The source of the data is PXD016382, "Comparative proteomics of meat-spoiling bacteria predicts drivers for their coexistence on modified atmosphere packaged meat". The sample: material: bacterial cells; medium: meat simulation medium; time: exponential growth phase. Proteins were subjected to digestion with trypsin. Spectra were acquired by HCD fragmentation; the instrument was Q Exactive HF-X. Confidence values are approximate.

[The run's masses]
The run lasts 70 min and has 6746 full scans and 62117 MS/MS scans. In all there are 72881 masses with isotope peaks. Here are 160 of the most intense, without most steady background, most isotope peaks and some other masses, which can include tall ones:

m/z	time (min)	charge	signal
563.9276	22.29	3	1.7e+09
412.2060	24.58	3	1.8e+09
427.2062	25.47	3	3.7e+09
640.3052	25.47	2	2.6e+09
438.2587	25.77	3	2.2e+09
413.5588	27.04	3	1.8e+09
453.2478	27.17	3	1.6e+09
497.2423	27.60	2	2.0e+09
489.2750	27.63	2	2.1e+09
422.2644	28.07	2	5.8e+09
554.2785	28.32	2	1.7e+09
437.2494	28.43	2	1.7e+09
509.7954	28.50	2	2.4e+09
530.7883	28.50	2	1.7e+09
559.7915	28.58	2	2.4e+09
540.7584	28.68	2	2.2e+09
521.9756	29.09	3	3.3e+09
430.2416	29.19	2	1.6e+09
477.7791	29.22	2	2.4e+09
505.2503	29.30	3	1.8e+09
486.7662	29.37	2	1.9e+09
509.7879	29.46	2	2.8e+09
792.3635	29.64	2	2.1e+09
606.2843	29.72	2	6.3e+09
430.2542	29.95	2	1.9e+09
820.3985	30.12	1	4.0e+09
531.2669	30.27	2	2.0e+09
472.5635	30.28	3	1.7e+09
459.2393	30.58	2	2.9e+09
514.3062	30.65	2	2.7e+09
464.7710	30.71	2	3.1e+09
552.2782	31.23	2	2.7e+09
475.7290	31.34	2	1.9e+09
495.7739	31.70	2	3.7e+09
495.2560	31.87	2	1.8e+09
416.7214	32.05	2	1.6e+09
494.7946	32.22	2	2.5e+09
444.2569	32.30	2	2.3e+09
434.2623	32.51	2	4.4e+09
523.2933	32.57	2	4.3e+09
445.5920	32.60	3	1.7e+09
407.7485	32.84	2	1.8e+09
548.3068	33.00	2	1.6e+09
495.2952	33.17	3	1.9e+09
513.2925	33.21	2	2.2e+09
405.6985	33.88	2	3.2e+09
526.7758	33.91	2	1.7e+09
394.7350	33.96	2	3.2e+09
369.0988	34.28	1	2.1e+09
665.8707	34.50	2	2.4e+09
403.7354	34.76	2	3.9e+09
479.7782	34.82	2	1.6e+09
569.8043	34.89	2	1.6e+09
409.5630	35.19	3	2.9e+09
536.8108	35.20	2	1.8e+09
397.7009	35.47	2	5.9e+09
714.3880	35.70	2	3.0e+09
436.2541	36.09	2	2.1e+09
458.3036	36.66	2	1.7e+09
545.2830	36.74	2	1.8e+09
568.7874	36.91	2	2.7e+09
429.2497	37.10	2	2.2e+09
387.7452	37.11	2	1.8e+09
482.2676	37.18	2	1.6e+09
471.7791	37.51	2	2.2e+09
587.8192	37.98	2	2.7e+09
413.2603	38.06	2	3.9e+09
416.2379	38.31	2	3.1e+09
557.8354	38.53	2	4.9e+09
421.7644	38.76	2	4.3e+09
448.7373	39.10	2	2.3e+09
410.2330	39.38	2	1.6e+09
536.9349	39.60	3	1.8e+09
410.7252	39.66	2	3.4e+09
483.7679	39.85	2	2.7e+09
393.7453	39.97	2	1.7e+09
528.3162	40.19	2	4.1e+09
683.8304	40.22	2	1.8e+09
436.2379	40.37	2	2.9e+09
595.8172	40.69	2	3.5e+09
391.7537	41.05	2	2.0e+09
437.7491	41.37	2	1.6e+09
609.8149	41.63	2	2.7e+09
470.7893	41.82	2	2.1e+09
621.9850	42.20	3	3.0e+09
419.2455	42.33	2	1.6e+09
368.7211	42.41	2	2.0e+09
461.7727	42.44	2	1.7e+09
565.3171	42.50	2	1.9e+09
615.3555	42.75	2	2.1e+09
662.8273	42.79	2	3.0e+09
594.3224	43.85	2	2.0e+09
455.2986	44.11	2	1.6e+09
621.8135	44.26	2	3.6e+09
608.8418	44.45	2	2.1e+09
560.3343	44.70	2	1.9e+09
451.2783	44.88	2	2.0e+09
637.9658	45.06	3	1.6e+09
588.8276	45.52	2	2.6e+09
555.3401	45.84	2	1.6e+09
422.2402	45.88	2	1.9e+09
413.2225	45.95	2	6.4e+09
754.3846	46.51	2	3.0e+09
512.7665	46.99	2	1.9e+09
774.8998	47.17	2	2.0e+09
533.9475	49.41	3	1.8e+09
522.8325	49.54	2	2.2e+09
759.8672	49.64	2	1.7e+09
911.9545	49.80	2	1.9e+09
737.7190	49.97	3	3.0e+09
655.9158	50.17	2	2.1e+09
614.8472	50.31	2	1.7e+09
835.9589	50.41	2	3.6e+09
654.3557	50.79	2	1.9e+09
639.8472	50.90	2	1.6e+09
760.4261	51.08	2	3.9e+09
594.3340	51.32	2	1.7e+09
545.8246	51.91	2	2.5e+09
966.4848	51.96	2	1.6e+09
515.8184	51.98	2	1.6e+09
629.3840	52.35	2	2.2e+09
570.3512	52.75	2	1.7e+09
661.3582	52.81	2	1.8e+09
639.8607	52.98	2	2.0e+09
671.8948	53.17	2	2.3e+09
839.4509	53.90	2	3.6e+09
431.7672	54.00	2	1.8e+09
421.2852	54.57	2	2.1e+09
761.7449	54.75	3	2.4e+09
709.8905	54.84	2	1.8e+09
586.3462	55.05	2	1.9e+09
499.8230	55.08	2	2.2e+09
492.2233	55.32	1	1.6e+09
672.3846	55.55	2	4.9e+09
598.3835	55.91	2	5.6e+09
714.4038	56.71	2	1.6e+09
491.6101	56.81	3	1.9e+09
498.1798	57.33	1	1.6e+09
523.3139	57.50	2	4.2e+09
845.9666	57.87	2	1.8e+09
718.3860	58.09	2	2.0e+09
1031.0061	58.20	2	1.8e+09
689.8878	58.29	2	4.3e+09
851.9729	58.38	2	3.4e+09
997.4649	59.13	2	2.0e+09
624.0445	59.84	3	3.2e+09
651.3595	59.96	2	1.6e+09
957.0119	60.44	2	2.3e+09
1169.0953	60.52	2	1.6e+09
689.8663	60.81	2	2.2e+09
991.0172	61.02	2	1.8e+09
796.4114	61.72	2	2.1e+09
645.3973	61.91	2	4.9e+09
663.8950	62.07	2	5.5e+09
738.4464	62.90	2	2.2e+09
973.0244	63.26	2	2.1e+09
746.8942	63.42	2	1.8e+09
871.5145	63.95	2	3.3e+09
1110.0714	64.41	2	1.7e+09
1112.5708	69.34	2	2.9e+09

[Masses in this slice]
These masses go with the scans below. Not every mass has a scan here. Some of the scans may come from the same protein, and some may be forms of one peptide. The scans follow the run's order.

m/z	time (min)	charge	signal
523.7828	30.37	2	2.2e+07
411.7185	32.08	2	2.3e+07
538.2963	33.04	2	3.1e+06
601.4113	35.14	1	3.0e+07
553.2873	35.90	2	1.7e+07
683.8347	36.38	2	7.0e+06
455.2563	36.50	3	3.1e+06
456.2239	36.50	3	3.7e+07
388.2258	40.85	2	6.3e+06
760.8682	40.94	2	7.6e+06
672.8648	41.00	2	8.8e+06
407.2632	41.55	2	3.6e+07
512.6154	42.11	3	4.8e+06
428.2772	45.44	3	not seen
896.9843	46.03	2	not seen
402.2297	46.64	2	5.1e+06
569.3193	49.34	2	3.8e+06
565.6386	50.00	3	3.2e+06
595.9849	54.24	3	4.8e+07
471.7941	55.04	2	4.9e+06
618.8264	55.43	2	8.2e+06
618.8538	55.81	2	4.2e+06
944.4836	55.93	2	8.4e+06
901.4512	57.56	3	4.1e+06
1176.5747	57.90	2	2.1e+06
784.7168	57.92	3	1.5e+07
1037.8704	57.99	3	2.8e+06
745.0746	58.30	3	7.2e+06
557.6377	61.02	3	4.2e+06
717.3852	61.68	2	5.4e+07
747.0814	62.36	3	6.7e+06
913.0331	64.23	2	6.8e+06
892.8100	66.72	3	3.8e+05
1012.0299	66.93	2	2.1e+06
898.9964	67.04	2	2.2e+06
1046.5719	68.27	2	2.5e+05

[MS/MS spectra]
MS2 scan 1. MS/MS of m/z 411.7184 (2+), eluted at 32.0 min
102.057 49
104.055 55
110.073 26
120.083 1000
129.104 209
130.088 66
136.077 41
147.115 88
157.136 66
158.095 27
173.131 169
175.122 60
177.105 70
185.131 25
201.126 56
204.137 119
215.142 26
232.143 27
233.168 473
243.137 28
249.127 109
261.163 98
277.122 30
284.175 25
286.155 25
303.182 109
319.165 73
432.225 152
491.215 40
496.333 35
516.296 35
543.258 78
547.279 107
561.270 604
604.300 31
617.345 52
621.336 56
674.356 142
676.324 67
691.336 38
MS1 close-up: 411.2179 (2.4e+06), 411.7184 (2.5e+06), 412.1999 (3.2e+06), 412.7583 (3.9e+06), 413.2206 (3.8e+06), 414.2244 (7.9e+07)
Peak annotations: 175.122: y1; 232.143: y2; 303.182: y3; 432.225: y4; 561.270: y5; 674.356: y6; 261.163: b2; 158.095: y1-NH3; 286.155: y3-NH3; 543.258: y5-H2O; 233.168: a2; 215.142: internal LE-CO; 243.137: internal LE; 102.057: Imm-E; 120.083: Imm-F
Possible identities:
* FLEEAGR via the M+1 peak [confident]
Protein: Uncharacterized protein (CKN69_08970, A0A2R7ZWE7)

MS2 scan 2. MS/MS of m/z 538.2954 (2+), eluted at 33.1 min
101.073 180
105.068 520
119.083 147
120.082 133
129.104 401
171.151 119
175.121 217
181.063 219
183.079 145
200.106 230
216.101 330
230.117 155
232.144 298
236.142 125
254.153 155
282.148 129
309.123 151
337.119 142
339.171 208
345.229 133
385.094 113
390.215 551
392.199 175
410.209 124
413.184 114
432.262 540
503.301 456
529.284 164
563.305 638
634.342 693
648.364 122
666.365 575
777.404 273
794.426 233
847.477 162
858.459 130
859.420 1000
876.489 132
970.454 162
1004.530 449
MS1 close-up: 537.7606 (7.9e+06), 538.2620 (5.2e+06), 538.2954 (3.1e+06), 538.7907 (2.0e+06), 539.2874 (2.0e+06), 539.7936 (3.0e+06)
Peak annotations: none
Possible identities: unassigned

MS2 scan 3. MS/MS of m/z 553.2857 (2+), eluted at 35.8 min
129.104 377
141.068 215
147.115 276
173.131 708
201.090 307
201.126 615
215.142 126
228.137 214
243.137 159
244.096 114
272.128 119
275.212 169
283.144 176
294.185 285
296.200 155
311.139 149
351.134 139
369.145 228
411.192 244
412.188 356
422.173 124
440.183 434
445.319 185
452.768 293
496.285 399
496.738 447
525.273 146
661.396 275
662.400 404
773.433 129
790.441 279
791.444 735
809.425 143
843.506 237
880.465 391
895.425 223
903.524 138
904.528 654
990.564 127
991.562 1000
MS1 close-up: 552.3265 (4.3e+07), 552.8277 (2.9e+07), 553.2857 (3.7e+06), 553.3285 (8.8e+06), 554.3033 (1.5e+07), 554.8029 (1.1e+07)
Peak annotations: 147.115: y1; 294.185: y2; 895.425: y8; 496.738: y9++; 411.192: y7-NH3++
Possible identities:
* LPGQTEADFK [fairly confident]
Protein: Heme chaperone HemW (CKN69_09510, A0A7Z8CYW0)

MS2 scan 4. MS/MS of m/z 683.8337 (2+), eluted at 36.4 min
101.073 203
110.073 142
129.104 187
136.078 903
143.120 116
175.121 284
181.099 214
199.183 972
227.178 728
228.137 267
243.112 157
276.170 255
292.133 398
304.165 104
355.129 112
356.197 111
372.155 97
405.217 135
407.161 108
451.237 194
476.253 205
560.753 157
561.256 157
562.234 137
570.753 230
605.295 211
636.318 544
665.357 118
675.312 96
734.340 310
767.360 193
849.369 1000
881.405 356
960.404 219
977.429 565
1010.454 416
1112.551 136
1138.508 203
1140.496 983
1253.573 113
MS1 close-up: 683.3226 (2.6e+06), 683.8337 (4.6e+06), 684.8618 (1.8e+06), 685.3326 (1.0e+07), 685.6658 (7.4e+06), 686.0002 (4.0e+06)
Peak annotations: 175.121: y1; 1010.454: y8; 228.137: b3; 561.256: y9-H2O++; 143.120: a2; 675.312: precursor-NH3++; 110.073: Imm-H; 136.078: Imm-Y
Possible identities:
* GIGEYETHTGFR [tentative]
* LNQENSEAWFK via the M+1 peak [doubtful]
Different peptides fit this precursor.
Protein: Uncharacterized protein (CKN69_08970, A0A2R7ZWE7), if the peptide is right

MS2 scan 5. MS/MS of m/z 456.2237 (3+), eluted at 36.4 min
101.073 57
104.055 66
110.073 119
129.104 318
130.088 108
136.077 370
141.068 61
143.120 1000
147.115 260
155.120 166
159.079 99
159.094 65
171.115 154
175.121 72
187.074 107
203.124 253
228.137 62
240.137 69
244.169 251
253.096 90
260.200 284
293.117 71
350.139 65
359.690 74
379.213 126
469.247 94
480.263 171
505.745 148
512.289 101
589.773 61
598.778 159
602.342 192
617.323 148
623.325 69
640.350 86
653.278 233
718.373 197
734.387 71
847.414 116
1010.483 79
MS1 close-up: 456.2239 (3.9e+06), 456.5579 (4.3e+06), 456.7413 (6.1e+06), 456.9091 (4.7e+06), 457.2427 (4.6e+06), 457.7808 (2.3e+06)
Peak annotations: 175.121: y1; 379.213: y3; 480.263: y4; 617.323: y5; 718.373: y6; 359.690: y6++; 847.414: y7; 1010.483: y8; 505.745: y8++; 598.778: y10++; 171.115: b2; 228.137: b3; 589.773: y10-H2O++; 143.120: a2; 141.068: internal TG-H2O; 159.079: internal TG; 187.074: internal GE; 293.117: internal EY; 350.139: internal GEY; 110.073: Imm-H; 136.077: Imm-Y
Possible identities:
* GIGEYETHTGFR [confident]
Protein: Uncharacterized protein (CKN69_08970, A0A2R7ZWE7)

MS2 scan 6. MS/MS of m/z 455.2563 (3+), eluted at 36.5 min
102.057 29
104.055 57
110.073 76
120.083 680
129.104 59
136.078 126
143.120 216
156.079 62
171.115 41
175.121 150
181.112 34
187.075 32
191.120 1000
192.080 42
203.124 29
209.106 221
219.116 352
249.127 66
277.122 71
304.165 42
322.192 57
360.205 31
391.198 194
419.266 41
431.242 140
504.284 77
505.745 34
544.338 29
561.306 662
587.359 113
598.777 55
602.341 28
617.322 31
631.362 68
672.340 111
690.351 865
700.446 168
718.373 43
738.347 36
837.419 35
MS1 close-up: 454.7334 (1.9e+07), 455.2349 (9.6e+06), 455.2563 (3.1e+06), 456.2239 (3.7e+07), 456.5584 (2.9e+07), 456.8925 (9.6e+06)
Peak annotations: 175.121: y1; 360.205: y3; 431.242: y4; 631.362: y6; 136.078: Imm-Y
Possible identities:
* VKDVYQSIANAR [fairly confident]
Protein: Heme chaperone HemW (CKN69_09510, A0A7Z8CYW0)

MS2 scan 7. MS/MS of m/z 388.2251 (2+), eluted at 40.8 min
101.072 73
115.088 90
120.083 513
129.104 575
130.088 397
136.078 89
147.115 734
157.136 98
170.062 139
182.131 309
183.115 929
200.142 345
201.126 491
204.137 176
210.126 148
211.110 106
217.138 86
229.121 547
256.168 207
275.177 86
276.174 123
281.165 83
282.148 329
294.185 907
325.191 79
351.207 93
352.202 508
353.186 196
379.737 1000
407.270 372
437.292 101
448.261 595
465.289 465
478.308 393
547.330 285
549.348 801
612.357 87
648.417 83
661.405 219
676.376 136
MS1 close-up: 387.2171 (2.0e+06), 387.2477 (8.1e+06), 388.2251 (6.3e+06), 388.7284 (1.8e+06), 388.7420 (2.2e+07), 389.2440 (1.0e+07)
Peak annotations: 147.115: y1; 204.137: y2; 351.207: y3; 448.261: y4; 547.330: y5; 676.376: y6; 229.121: b2; 129.104: y1-H2O; 130.088: y1-NH3; 211.110: b2-H2O; 201.126: a2; 120.083: Imm-F
Possible identities:
* VEVPFGK [confident]
Protein: Replication restart protein PriA (priA, A0A2R8A0P2)
Probable second peptide in the scan: QVAAIFK/2 at m/z 388.74, with 294.185: y2; 407.270: y3; 478.308: y4; 549.348: y5; 648.417: y6

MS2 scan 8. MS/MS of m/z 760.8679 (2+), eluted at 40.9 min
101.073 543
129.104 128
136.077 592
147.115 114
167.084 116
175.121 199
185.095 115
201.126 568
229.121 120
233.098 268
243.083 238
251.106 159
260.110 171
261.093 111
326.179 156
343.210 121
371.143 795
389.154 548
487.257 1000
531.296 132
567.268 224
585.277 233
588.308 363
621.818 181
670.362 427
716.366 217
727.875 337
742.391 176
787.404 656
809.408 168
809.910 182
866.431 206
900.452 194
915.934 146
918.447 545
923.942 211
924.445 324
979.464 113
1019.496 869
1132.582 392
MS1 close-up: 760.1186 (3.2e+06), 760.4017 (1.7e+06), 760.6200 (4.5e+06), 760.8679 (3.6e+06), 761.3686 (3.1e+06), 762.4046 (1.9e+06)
Peak annotations: 147.115: y1; 487.257: y4; 588.308: y5; 716.366: y6; 787.404: y7; 918.447: y8; 1019.496: y9; 1132.582: y10; 261.093: b2; 389.154: b3; 129.104: y1-H2O; 621.818: y11-H2O++; 243.083: b2-H2O; 371.143: b3-H2O; 585.277: b5-H2O; 233.098: a2; 260.110: internal MQ; 101.073: Imm-Q
Possible identities:
* EMQLTMAQTPNEK [confident]
Protein: Heme chaperone HemW (CKN69_09510, A0A7Z8CYW0)

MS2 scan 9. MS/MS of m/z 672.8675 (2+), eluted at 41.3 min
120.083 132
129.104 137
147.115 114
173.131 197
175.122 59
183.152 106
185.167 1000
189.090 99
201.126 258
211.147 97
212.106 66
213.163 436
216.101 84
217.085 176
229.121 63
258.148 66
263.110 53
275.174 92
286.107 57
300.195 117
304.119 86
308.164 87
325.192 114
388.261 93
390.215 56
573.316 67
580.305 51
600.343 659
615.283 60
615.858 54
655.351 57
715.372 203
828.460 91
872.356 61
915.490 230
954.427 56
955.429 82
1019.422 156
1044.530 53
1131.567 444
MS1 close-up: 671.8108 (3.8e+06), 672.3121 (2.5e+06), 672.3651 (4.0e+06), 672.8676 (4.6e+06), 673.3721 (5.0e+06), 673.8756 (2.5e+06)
Peak annotations: 147.115: y1; 275.174: y2; 388.261: y3; 600.343: y5; 715.372: y6; 828.460: y7; 915.490: y8; 1044.530: y9; 1131.567: y10; 213.163: b2; 300.195: b3; 129.104: y1-H2O; 258.148: y2-NH3; 185.167: a2; 173.131: internal SI-CO; 189.090: internal SE-CO; 201.126: internal SI; 217.085: internal SE; 229.121: internal ID; 286.107: internal SES-H2O; 304.119: internal SES
Possible identities:
* LVSESIDPDIQK via the M+1 peak [confident]
Protein: Replication restart protein PriA (priA, A0A2R8A0P2)

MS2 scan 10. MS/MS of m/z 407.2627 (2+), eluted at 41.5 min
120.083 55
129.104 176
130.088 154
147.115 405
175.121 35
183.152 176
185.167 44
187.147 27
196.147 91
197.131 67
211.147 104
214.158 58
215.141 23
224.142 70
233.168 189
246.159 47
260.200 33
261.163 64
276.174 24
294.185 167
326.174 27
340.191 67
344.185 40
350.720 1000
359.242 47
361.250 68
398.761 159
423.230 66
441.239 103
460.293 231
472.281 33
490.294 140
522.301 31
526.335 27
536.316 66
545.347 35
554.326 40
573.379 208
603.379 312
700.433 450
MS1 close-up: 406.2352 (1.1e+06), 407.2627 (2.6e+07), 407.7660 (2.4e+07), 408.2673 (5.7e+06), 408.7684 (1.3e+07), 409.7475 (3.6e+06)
Peak annotations: 147.115: y1; 260.200: y2; 361.250: y3; 490.294: y4; 603.379: y5; 700.433: y6; 350.720: y6++; 211.147: b2; 554.326: b5; 129.104: y1-H2O; 130.088: y1-NH3; 472.281: y4-H2O; 536.316: b5-H2O; 183.152: a2; 187.147: internal TI-CO; 197.131: internal TI-H2O; 215.141: internal TI; 326.174: internal LET-H2O; 340.191: internal PLE; 344.185: internal LET; 441.239: internal PLET
Possible identities:
* LPLETIK [confident]
Protein: Uncharacterized protein (CKN69_08970, A0A2R7ZWE7)

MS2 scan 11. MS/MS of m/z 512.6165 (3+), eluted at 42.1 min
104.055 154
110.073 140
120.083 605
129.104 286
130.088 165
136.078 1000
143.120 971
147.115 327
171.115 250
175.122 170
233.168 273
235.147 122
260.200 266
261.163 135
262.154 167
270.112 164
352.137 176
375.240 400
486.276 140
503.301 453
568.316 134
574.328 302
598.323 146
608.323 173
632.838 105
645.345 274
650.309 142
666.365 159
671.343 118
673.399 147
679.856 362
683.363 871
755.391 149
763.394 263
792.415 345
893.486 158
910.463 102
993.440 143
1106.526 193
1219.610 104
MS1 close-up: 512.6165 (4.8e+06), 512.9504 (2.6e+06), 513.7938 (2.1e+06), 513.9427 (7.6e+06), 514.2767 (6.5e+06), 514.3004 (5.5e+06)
Peak annotations: 147.115: y1; 260.200: y2; 568.316: y9++; 632.838: y10++; 683.363: y11++; 171.115: b2; 129.104: y1-H2O; 130.088: y1-NH3; 143.120: a2; 120.083: Imm-F
Possible identities:
* AVTEDRNETFLLK [fairly confident]
Protein: Replication restart protein PriA (priA, A0A2R8A0P2)

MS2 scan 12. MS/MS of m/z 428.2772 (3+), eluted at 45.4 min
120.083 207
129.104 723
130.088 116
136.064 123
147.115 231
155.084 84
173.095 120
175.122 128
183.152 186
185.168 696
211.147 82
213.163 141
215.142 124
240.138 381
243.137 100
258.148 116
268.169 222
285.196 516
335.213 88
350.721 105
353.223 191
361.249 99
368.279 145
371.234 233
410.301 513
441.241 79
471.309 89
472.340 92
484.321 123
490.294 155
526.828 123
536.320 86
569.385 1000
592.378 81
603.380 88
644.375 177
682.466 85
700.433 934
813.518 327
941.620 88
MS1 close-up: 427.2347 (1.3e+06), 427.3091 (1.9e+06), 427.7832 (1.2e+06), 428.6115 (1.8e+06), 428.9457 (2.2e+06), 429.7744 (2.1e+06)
Relative to scan 10, the neutral mass is about 469.30 Da heavier. Shared peaks include scan 10's y1, y3, y4, y5, y6 and y6++.
Peak annotations: 147.115: y1; 361.249: y3; 490.294: y4; 603.380: y5; 700.433: y6; 350.721: y6++; 813.518: y7; 941.620: y8; 471.309: y8++; 592.378: y10++; 213.163: b2; 129.104: y1-H2O; 130.088: y1-NH3; 526.828: y9-H2O++; 185.168: a2; 353.223: internal IEK-H2O; 371.234: internal IEK; 441.241: internal PLET; 484.321: internal IEKL
Possible identities:
* VIEKLPLETIK [confident]
Protein: Uncharacterized protein (CKN69_08970, A0A2R7ZWE7)

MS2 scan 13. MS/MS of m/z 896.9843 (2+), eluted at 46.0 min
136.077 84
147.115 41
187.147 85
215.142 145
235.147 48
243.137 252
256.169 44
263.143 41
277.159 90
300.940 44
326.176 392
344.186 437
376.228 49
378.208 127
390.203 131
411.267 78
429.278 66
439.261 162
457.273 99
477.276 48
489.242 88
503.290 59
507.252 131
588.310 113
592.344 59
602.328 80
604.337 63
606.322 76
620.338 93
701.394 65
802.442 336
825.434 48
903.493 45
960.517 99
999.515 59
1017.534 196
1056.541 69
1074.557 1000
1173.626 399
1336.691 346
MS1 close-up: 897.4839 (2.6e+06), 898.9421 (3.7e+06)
Peak annotations: 147.115: y1; 390.203: y3; 503.290: y4; 604.337: y5; 802.442: y7; 903.493: y8; 960.517: y9; 1017.534: y10; 1074.557: y11; 1173.626: y12; 1336.691: y13; 243.137: b2; 344.186: b3; 457.273: b4; 620.338: b5; 999.515: y10-H2O; 1056.541: y11-H2O; 326.176: b3-H2O; 439.261: b4-H2O; 602.328: b5-H2O; 701.394: b6-H2O; 215.142: a2; 429.278: a4; 592.344: a5; 235.147: internal YV-CO; 263.143: internal YV; 277.159: internal IY; 376.228: internal IYV; 378.208: internal TIY; 477.276: internal TIYV; 507.252: internal ETIY; 136.077: Imm-Y
Possible identities:
* IETIYVGGGTPTTLNEK [confident]
Protein: Heme chaperone HemW (CKN69_09510, A0A7Z8CYW0)

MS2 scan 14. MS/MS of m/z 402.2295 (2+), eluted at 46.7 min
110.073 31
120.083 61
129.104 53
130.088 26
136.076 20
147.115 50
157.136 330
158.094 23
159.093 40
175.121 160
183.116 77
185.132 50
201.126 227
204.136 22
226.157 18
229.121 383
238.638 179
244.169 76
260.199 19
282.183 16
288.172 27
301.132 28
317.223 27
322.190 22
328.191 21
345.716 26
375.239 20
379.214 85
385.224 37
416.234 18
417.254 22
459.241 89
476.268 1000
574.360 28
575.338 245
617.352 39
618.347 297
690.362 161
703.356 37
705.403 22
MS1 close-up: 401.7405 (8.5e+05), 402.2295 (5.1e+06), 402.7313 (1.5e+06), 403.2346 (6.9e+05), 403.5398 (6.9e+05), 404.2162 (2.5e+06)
Peak annotations: 175.121: y1; 379.214: y3; 476.268: y4; 238.638: y4++; 575.338: y5; 288.172: y5++; 229.121: b2; 328.191: b3; 158.094: y1-NH3; 459.241: y4-NH3; 201.126: a2; 120.083: Imm-F
Possible identities:
* VEVPFGR [leaning]
Protein: a variant or close relative of Replication restart protein PriA (priA, A0A2R8A0P2), if the peptide is right

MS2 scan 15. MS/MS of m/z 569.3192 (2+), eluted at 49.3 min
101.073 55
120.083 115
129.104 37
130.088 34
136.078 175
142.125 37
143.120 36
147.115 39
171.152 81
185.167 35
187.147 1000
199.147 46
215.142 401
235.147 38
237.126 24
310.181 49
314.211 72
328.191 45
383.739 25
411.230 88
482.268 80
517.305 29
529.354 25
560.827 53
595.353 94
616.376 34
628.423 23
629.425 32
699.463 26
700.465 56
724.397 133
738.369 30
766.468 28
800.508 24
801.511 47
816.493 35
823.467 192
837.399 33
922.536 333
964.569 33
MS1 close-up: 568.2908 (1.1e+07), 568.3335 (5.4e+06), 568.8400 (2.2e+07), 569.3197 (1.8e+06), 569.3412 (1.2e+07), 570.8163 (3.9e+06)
Peak annotations: 147.115: y1; 517.305: y4; 616.376: y5; 816.493: y7; 130.088: y1-NH3; 120.083: Imm-F
Possible identities:
* SSFSLVLQEK [fairly confident]
Protein: Replication restart protein PriA (priA, A0A2R8A0P2)

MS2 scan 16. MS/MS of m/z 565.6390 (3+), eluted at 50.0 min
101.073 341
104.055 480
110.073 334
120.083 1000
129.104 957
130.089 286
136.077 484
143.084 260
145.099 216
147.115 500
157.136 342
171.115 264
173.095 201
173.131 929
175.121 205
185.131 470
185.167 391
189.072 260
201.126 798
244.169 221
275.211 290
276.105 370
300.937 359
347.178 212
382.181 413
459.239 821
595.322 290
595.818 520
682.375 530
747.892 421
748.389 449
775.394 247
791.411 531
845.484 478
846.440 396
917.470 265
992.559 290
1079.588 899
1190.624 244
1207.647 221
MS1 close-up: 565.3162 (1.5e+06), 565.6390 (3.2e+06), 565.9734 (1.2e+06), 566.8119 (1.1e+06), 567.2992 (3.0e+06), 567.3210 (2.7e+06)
Peak annotations: 147.115: y1; 275.211: y2; 845.484: y7; 992.559: y8; 1079.588: y9; 1207.647: y10; 682.375: y12++; 747.892: y13++; 791.411: y14++; 201.126: b2; 129.104: y1-H2O; 130.089: y1-NH3; 1190.624: y10-NH3; 595.322: y10-H2O++; 595.818: y10-NH3++; 173.131: a2; 189.072: internal MG; 276.105: internal SMG; 101.073: Imm-Q; 104.055: Imm-M; 120.083: Imm-F; 748.389: y13++ iso1
Possible identities:
* LSMGVQSFNDDLLKK [confident]
Protein: Heme chaperone HemW (CKN69_09510, A0A7Z8CYW0)

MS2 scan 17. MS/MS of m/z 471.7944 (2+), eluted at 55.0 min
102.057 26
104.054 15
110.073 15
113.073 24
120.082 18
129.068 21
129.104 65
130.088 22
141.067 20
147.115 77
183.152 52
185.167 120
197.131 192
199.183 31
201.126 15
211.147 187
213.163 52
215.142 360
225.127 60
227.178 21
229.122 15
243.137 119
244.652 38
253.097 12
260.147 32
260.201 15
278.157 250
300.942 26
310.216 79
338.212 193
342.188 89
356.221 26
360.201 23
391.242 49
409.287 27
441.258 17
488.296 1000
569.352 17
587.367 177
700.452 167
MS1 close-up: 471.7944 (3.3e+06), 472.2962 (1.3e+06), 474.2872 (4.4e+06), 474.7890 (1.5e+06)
Peak annotations: 147.115: y1; 278.157: y2; 391.242: y3; 488.296: y4; 244.652: y4++; 587.367: y5; 700.452: y6; 243.137: b2; 356.221: b3; 129.104: y1-H2O; 130.088: y1-NH3; 260.147: y2-H2O; 225.127: b2-H2O; 338.212: b3-H2O; 102.057: a1; 215.142: a2; 183.152: internal PL-CO; 185.167: internal LV-CO; 197.131: internal VP; 199.183: internal LL-CO; 211.147: internal PL; 213.163: internal LV; 227.178: internal LL; 310.216: internal LVP; 342.188: internal PLM; 441.258: internal VPLM; 104.054: Imm-M
Possible identities:
* ELLVPLMK [confident]
Protein: Replication restart protein PriA (priA, A0A2R8A0P2)

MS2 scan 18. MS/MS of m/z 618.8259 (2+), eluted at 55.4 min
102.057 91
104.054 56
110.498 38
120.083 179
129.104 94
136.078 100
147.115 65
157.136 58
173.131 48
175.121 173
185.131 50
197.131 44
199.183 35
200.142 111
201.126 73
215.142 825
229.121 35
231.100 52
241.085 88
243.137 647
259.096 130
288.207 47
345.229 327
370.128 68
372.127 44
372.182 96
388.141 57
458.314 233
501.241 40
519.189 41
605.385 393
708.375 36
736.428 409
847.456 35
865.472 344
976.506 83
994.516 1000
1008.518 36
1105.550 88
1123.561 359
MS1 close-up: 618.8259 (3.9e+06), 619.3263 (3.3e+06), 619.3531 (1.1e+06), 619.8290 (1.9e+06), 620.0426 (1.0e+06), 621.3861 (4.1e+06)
Peak annotations: 175.121: y1; 288.207: y2; 345.229: y3; 458.314: y4; 605.385: y5; 736.428: y6; 865.472: y7; 994.516: y8; 1123.561: y9; 243.137: b2; 372.182: b3; 847.456: y7-H2O; 976.506: y8-H2O; 1105.550: y9-H2O; 215.142: a2; 231.100: internal EE-CO; 241.085: internal EE-H2O; 259.096: internal EE; 370.128: internal EEE-H2O; 388.141: internal EEE; 102.057: Imm-E; 104.054: Imm-M; 120.083: Imm-F
Possible identities:
* IEEEMFLGLR [confident]
Protein: Heme chaperone HemW (CKN69_09510, A0A7Z8CYW0)

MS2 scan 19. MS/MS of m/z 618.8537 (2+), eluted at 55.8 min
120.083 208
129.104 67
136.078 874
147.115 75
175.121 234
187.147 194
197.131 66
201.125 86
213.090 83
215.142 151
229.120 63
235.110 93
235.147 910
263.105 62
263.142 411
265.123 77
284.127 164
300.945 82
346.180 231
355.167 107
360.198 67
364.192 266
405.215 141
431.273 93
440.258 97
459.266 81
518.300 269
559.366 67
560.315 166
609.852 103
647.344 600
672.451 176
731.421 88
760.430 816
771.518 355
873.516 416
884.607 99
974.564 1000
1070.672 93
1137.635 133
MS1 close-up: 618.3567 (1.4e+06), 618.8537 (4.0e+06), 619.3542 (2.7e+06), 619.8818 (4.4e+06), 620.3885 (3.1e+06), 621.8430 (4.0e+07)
Peak annotations: 175.121: y1; 405.215: y3; 518.300: y4; 647.344: y5; 760.430: y6; 873.516: y7; 974.564: y8; 1137.635: y9; 263.142: b2; 364.192: b3; 560.315: y9-H2O++; 346.180: b3-H2O; 459.266: b4-H2O; 235.147: a2; 609.852: precursor-H2O++; 187.147: internal TL-CO; 197.131: internal TL-H2O; 215.142: internal TL; 265.123: internal YT; 136.078: Imm-Y
Possible identities:
* VYTLLELTER [confident]
Protein: Replication restart protein PriA (priA, A0A2R8A0P2)

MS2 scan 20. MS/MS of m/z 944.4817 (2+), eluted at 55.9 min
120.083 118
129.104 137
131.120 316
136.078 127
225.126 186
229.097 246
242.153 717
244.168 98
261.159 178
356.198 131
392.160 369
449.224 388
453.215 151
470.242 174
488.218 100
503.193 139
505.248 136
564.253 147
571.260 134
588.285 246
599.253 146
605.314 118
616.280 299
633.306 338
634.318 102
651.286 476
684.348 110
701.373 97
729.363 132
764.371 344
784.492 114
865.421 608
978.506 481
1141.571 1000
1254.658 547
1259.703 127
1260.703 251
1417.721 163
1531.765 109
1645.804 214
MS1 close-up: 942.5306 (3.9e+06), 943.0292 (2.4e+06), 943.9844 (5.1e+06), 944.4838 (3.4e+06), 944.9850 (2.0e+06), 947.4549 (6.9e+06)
Peak annotations: 261.159: y2; 449.224: y4; 564.253: y5; 651.286: y6; 764.371: y7; 865.421: y8; 978.506: y9; 1141.571: y10; 1254.658: y11; 1417.721: y12; 1531.765: y13; 1645.804: y14; 242.153: b2; 356.198: b3; 470.242: b4; 633.306: b5; 129.104: y1-H2O; 225.126: b2-NH3; 453.215: b4-NH3; 616.280: b5-NH3; 729.363: b6-NH3; 605.314: a5; 229.097: internal NN; 392.160: internal NNY; 505.248: internal NNYI; 136.078: Imm-Y
Possible identities:
* LQNNYIYLTLSDGMNK via the M+1 peak [confident]
Protein: Uncharacterized protein (CKN69_08970, A0A2R7ZWE7)

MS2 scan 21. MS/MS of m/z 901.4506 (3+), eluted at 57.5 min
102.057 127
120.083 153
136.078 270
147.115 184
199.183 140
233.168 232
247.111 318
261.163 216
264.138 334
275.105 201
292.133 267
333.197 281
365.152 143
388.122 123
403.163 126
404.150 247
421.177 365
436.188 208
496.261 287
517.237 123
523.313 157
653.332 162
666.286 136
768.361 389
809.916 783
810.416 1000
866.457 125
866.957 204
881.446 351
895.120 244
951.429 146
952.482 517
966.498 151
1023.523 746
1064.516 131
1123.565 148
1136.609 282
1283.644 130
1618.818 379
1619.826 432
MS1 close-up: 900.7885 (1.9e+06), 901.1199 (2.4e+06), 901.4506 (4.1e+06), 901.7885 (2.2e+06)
Peak annotations: 147.115: y1; 333.197: y2; 496.261: y3; 1618.818: y13; 809.916: y13++; 866.457: y14++; 292.133: b2; 421.177: b3; 275.105: b2-NH3; 403.163: b3-H2O; 404.150: b3-NH3; 517.237: b4-NH3; 951.429: b8-H2O; 1064.516: b9-H2O; 264.138: a2; 895.120: precursor-NH3+++; 365.152: internal SNY; 436.188: internal SNYA; 102.057: Imm-E; 120.083: Imm-F; 136.078: Imm-Y; 810.416: y13++ iso1; 866.957: y14++ iso1; 1619.826: y13 iso1
Possible identities:
* QYEISNYALPGFESQHNLIYWK via the M+2 peak [leaning]
* QYEISNYALPGFESQHN[Deamidated]LIYWK via the M+1 peak [doubtful]
Deamidation and a 13C precursor both add about 1 Da.
Protein: Heme chaperone HemW (CKN69_09510, A0A7Z8CYW0), if the peptide is right

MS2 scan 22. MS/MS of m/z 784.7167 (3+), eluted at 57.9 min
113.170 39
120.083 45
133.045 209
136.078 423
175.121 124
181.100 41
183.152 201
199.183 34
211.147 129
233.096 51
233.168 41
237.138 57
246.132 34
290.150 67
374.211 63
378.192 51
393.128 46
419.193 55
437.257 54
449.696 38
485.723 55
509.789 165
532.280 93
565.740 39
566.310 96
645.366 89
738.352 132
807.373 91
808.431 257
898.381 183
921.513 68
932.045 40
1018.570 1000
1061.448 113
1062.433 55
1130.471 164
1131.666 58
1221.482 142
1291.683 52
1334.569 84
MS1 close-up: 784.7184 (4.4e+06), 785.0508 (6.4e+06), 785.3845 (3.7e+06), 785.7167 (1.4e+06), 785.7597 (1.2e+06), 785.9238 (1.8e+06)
Peak annotations: 175.121: y1; 290.150: y2; 419.193: y3; 532.280: y4; 645.366: y5; 808.431: y6; 921.513: y7; 1018.570: y8; 509.789: y8++; 1131.666: y9; 1291.683: y10; 237.138: b2; 437.257: b4; 738.352: b7; 898.381: b8; 449.696: b8++; 1061.448: b9; 1221.482: b10; 1334.569: b11; 183.152: internal IP-CO; 211.147: internal IP; 374.211: internal PIY; 133.045: Imm-C(cam); 136.078: Imm-Y
Possible identities:
* HVTVEGDC[Carbamidomethyl]YC[Carbamidomethyl]IPIYLLEDR [confident]
Protein: Uncharacterized protein (CKN69_08970, A0A2R7ZWE7)

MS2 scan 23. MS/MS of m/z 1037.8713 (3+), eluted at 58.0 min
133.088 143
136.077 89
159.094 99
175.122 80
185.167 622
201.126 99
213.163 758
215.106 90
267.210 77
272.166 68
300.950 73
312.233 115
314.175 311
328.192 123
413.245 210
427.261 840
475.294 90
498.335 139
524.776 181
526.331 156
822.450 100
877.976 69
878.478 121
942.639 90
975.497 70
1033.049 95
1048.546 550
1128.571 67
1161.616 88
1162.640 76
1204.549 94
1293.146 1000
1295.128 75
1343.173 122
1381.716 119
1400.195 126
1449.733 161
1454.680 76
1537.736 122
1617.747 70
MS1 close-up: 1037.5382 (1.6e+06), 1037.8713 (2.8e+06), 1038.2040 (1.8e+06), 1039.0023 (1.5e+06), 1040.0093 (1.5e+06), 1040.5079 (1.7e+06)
Peak annotations: 475.294: y4; 822.450: y7; 1048.546: y9; 524.776: y9++; 1381.716: y12; 1128.571: y19++; 1293.146: y22++; 1400.195: y24++; 1449.733: y25++; 213.163: b2; 312.233: b3; 427.261: b4; 526.331: b5; 975.497: b17++; 185.167: a2; 498.335: a5; 215.106: internal VD; 314.175: internal VDV; 328.192: internal IVD; 136.077: Imm-Y
Possible identities:
* VIVDVPTMQTNRPYDYGIPEAFESQLK via the M+1 peak [fairly confident]
Protein: Replication restart protein PriA (priA, A0A2R8A0P2)

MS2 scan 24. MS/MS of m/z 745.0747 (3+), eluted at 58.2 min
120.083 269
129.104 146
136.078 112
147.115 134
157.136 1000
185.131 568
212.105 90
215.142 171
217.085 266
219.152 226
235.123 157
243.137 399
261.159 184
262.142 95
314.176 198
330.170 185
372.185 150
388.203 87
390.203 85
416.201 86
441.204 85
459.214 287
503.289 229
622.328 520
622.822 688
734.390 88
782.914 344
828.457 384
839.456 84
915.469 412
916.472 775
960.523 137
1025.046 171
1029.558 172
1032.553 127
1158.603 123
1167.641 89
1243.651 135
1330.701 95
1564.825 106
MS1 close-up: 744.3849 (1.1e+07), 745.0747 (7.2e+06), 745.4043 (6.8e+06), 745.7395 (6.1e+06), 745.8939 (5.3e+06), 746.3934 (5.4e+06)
Peak annotations: 147.115: y1; 261.159: y2; 390.203: y3; 503.289: y4; 1167.641: y10; 1330.701: y11; 734.390: y12++; 1564.825: y13; 782.914: y13++; 839.456: y14++; 960.523: y16++; 1025.046: y17++; 185.131: b2; 314.176: b3; 129.104: y1-H2O; 157.136: a2; 215.142: internal LE-CO; 235.123: internal PH; 243.137: internal LE; 136.078: Imm-Y
Possible identities:
* ALELELPHYSTYSLILENK [confident]
Protein: Heme chaperone HemW (CKN69_09510, A0A7Z8CYW0)

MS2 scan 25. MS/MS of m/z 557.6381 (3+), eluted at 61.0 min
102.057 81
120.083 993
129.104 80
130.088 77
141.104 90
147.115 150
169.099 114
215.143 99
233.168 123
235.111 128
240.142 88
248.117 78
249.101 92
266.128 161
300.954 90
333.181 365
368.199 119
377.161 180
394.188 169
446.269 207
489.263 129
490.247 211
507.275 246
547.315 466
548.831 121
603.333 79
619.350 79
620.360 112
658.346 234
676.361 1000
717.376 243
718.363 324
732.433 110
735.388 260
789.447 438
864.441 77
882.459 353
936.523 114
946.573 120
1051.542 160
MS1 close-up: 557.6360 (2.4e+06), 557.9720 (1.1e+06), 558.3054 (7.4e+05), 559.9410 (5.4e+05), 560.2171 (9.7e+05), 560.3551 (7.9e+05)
Peak annotations: 147.115: y1; 333.181: y3; 446.269: y4; 547.315: y5; 676.361: y6; 789.447: y7; 936.523: y8; 1051.542: y9; 266.128: b2; 394.188: b3; 507.275: b4; 620.360: b5; 735.388: b6; 368.199: b6++; 882.459: b7; 129.104: y1-H2O; 130.088: y1-NH3; 658.346: y6-H2O; 248.117: b2-H2O; 249.101: b2-NH3; 377.161: b3-NH3; 489.263: b4-H2O; 490.247: b4-NH3; 603.333: b5-NH3; 717.376: b6-H2O; 718.363: b6-NH3; 864.441: b7-H2O; 215.143: internal TL; 102.057: Imm-E; 120.083: Imm-F
Possible identities:
* QHQLLDFLETLGEK [confident]
Protein: Replication restart protein PriA (priA, A0A2R8A0P2)

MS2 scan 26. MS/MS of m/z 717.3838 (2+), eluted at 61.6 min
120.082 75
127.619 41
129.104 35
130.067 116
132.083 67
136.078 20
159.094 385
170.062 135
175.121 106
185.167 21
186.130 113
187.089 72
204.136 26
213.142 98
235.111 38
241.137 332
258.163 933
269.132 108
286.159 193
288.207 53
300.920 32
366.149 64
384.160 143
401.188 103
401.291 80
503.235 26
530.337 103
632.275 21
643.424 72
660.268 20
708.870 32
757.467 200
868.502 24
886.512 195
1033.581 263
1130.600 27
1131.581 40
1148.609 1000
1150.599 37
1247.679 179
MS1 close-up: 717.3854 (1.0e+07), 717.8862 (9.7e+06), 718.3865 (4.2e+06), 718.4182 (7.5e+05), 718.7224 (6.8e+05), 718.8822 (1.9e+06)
Peak annotations: 175.121: y1; 288.207: y2; 401.291: y3; 530.337: y4; 643.424: y5; 757.467: y6; 886.512: y7; 1033.581: y8; 1148.609: y9; 1247.679: y10; 286.159: b2; 401.188: b3; 868.502: y7-H2O; 1130.600: y9-H2O; 1131.581: y9-NH3; 258.163: a2; 708.870: precursor-NH3++; 120.082: Imm-F; 159.094: Imm-W
Possible identities:
* WVDFENLELLR [confident]
Protein: Uncharacterized protein (CKN69_08970, A0A2R7ZWE7)

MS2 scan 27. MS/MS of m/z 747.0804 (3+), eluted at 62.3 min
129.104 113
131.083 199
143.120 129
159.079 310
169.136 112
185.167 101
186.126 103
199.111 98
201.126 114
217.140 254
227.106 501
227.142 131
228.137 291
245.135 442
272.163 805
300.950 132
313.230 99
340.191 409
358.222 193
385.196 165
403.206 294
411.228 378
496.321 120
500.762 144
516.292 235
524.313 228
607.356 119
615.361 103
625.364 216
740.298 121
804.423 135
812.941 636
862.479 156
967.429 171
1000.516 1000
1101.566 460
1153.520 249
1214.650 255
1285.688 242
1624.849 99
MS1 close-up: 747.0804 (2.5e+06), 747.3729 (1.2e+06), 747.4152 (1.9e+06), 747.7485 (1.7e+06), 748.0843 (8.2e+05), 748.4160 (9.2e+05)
Peak annotations: 1000.516: y8; 500.762: y8++; 1101.566: y9; 1214.650: y10; 1285.688: y11; 812.941: y14++; 862.479: y15++; 159.079: b2; 272.163: b3; 403.206: b4; 516.292: b5; 615.361: b6; 129.104: y1-H2O; 804.423: y14-NH3++; 385.196: b4-H2O; 131.083: a2; 199.111: internal TP; 217.140: internal LM-CO; 227.106: internal PE; 245.135: internal LM; 340.191: internal PEI; 358.222: internal LML; 411.228: internal PEIA; 524.313: internal PEIAL; 625.364: internal PEIALT
Possible identities:
* SALMLVPEIALTPQMVNHFK [fairly confident]
Protein: Replication restart protein PriA (priA, A0A2R8A0P2)

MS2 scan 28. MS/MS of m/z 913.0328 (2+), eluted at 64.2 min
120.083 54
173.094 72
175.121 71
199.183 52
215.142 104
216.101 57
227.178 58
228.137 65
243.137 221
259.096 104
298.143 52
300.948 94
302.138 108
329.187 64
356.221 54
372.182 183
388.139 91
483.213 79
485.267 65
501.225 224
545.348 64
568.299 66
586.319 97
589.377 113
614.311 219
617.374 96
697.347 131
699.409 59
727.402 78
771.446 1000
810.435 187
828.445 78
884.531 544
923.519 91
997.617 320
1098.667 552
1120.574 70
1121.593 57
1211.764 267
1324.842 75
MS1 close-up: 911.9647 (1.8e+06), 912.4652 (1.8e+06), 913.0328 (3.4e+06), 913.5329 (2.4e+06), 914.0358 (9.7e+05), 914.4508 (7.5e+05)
Peak annotations: 175.121: y1; 545.348: y5; 771.446: y7; 884.531: y8; 997.617: y9; 1098.667: y10; 1324.842: y12; 243.137: b2; 372.182: b3; 501.225: b4; 614.311: b5; 727.402: b6; 828.445: b7; 483.213: b4-H2O; 810.435: b7-H2O; 923.519: b8-H2O; 215.142: a2; 586.319: a5; 199.183: internal LL-CO; 227.178: internal LL; 259.096: internal EE; 298.143: internal PEA; 356.221: internal ELL; 388.139: internal EEE; 485.267: internal EELL
Possible identities:
* IEEELLTLIPEASVIR [confident]
Protein: Replication restart protein PriA (priA, A0A2R8A0P2)

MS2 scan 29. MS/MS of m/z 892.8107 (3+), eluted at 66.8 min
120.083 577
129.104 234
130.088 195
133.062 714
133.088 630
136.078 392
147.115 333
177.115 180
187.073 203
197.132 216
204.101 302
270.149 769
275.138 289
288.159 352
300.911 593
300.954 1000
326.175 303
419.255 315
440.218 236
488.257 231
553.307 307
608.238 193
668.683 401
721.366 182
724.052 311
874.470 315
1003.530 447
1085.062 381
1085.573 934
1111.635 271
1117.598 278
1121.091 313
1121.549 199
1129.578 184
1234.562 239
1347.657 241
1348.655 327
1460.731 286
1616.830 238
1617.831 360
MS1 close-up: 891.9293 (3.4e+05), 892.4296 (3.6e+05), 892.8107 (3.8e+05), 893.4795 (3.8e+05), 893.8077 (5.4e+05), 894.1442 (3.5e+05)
Peak annotations: 147.115: y1; 1234.562: y10; 1347.657: y11; 1460.731: y12; 1616.830: y14; 1085.062: y19++; 288.159: b3; 129.104: y1-H2O; 130.088: y1-NH3; 270.149: b3-H2O; 488.257: b5-H2O; 326.175: internal PVE; 440.218: internal PVEN; 553.307: internal PVENI; 120.083: Imm-F; 136.078: Imm-Y; 1348.655: y11 iso1; 1617.831: y14 iso1
Possible identities:
* SSIFAPVENIGVIIIDEEHEATYK via the M+2 peak [fairly confident]
Protein: Replication restart protein PriA (priA, A0A2R8A0P2)

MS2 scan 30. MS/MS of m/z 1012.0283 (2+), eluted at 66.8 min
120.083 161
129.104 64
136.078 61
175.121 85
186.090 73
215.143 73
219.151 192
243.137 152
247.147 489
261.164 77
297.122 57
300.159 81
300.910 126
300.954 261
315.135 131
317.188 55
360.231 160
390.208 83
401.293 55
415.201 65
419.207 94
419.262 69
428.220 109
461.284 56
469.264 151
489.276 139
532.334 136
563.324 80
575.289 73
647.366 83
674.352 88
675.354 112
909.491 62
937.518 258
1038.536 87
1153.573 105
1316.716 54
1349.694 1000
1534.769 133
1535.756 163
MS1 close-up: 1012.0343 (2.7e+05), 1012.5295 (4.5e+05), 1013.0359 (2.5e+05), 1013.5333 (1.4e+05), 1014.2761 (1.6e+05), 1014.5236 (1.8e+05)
Peak annotations: 175.121: y1; 401.293: y3; 532.334: y4; 647.366: y5; 909.491: y7; 1038.536: y8; 1153.573: y9; 1349.694: y11; 675.354: y11++; 1534.769: y13; 247.147: b2; 360.231: b3; 489.276: b4; 674.352: b6; 219.151: a2; 461.284: a4; 186.090: internal GQ; 215.143: internal LE-CO; 243.137: internal LE; 261.164: internal FL; 297.122: internal EGQ-H2O; 300.159: internal LEG; 315.135: internal EGQ; 390.208: internal FLE; 428.220: internal LEGQ; 120.083: Imm-F; 136.078: Imm-Y
Possible identities:
* VFLEGQPVDEYVDMLLR [confident]
Protein: Heme chaperone HemW (CKN69_09510, A0A7Z8CYW0)

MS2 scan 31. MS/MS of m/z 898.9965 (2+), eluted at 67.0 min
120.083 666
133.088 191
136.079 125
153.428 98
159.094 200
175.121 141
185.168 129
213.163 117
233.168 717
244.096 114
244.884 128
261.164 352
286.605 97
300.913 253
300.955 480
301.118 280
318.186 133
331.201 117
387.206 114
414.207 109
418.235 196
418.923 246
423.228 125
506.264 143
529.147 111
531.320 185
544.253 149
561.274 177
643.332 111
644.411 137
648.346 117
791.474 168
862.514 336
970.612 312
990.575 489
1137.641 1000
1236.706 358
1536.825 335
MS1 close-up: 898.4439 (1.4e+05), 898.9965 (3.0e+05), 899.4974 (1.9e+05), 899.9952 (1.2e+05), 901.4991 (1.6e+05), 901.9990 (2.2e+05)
Peak annotations: 331.201: y3; 418.235: y4; 531.320: y5; 644.411: y6; 791.474: y7; 862.514: y8; 990.575: y9; 1137.641: y10; 1236.706: y11; 1536.825: y14; 261.164: b2; 318.186: b3; 561.274: b5; 544.253: b5-NH3; 233.168: a2; 244.096: internal NE; 301.118: internal GNE; 414.207: internal LGNE; 120.083: Imm-F
Possible identities:
* FLGNEVFQAFLLSSPK [confident]
Protein: Heme chaperone HemW (CKN69_09510, A0A7Z8CYW0)

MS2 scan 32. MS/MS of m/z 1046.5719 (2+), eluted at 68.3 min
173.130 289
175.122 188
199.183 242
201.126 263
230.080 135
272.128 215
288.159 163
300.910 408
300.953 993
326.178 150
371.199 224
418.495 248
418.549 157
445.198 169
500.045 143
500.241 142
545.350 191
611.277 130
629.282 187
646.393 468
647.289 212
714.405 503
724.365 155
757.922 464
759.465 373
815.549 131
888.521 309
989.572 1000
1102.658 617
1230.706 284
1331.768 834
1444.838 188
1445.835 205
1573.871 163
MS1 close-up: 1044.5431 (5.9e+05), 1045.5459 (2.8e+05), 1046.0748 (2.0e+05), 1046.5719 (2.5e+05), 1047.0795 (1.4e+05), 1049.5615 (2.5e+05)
Peak annotations: 175.122: y1; 545.350: y5; 646.393: y6; 759.465: y7; 888.521: y8; 989.572: y9; 1102.658: y10; 1230.706: y11; 1331.768: y12; 1444.838: y13; 1573.871: y14; 647.289: b6; 714.405: y13-NH3++; 272.128: b3-H2O; 371.199: b4-H2O; 500.241: b5-H2O; 629.282: b6-H2O; 288.159: internal TSV; 445.198: internal SVEE; 1445.835: y13 iso1
Possible identities:
* TTSVEEITQLTELTSAVLR via the M+1 peak [confident]
Protein: Replication restart protein PriA (priA, A0A2R8A0P2)

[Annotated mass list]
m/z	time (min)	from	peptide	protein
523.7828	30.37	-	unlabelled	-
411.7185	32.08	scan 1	FLEEAGR via the M+1 peak	Uncharacterized protein (A0A2R7ZWE7)
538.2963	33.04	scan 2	unlabelled	-
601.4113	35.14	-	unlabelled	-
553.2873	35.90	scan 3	LPGQTEADFK	Heme chaperone HemW (A0A7Z8CYW0)
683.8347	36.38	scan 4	GIGEYETHTGFR (uncertain)	Uncharacterized protein (A0A2R7ZWE7), if the peptide is right
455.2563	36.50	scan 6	VKDVYQSIANAR	Heme chaperone HemW (A0A7Z8CYW0)
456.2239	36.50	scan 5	GIGEYETHTGFR	Uncharacterized protein (A0A2R7ZWE7)
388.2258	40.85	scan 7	VEVPFGK	priA
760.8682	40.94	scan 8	EMQLTMAQTPNEK	Heme chaperone HemW (A0A7Z8CYW0)
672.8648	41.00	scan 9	LVSESIDPDIQK via the M+1 peak	priA
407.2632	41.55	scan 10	LPLETIK	Uncharacterized protein (A0A2R7ZWE7)
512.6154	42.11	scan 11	AVTEDRNETFLLK	priA
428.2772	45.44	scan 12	VIEKLPLETIK	Uncharacterized protein (A0A2R7ZWE7)
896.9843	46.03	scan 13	IETIYVGGGTPTTLNEK	Heme chaperone HemW (A0A7Z8CYW0)
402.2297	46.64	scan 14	VEVPFGR (uncertain)	a variant or close relative of priA, if the peptide is right
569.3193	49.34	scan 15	SSFSLVLQEK	priA
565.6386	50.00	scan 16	LSMGVQSFNDDLLKK	Heme chaperone HemW (A0A7Z8CYW0)
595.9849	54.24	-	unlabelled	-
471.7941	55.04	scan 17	ELLVPLMK	priA
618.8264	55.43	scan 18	IEEEMFLGLR	Heme chaperone HemW (A0A7Z8CYW0)
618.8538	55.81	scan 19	VYTLLELTER	priA
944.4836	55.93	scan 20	LQNNYIYLTLSDGMNK via the M+1 peak	Uncharacterized protein (A0A2R7ZWE7)
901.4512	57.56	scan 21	QYEISNYALPGFESQHNLIYWK via the M+2 peak (uncertain)	Heme chaperone HemW (A0A7Z8CYW0), if the peptide is right
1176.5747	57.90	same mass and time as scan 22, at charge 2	HVTVEGDC[Carbamidomethyl]YC[Carbamidomethyl]IPIYLLEDR	Uncharacterized protein (A0A2R7ZWE7)
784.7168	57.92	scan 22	HVTVEGDC[Carbamidomethyl]YC[Carbamidomethyl]IPIYLLEDR	Uncharacterized protein (A0A2R7ZWE7)
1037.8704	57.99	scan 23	VIVDVPTMQTNRPYDYGIPEAFESQLK via the M+1 peak	priA
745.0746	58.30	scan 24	ALELELPHYSTYSLILENK	Heme chaperone HemW (A0A7Z8CYW0)
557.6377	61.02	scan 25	QHQLLDFLETLGEK	priA
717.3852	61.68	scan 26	WVDFENLELLR	Uncharacterized protein (A0A2R7ZWE7)
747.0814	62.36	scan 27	SALMLVPEIALTPQMVNHFK	priA
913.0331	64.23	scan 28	IEEELLTLIPEASVIR	priA
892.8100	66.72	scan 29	SSIFAPVENIGVIIIDEEHEATYK via the M+2 peak	priA
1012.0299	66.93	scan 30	VFLEGQPVDEYVDMLLR	Heme chaperone HemW (A0A7Z8CYW0)
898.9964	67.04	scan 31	FLGNEVFQAFLLSSPK	Heme chaperone HemW (A0A7Z8CYW0)
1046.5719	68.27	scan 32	TTSVEEITQLTELTSAVLR via the M+1 peak	priA

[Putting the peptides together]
- Scans 1, 5, 10, 12, 20, 22 and 26: 7 peptides of Uncharacterized protein (CKN69_08970, A0A2R7ZWE7). These scans cover residues 46-57, 68-74, 81-91, 119-134, 171-181 and 197-215 of its 254 residues. Scan 4 may belong here too.
- Scans 3, 6, 8, 13, 16, 18, 24, 30 and 31: 9 peptides of Heme chaperone HemW (CKN69_09510, A0A7Z8CYW0). These scans cover residues 23-69, 115-129, 136-147, 162-171, 177-195, 306-315 and 365-380 of its 380 residues. Scan 21 may belong here too.
- Scans 7, 9, 11, 15, 17, 19, 23, 25, 27, 28, 29 and 32: 12 peptides of Replication restart protein PriA (priA, A0A2R8A0P2). These scans cover residues 7-33, 38-44, 120-131, 148-155, 203-235, 282-294, 318-337, 376-399, 442-451, 475-484 and 568-583 of its 804 residues. Scan 14 may belong here too.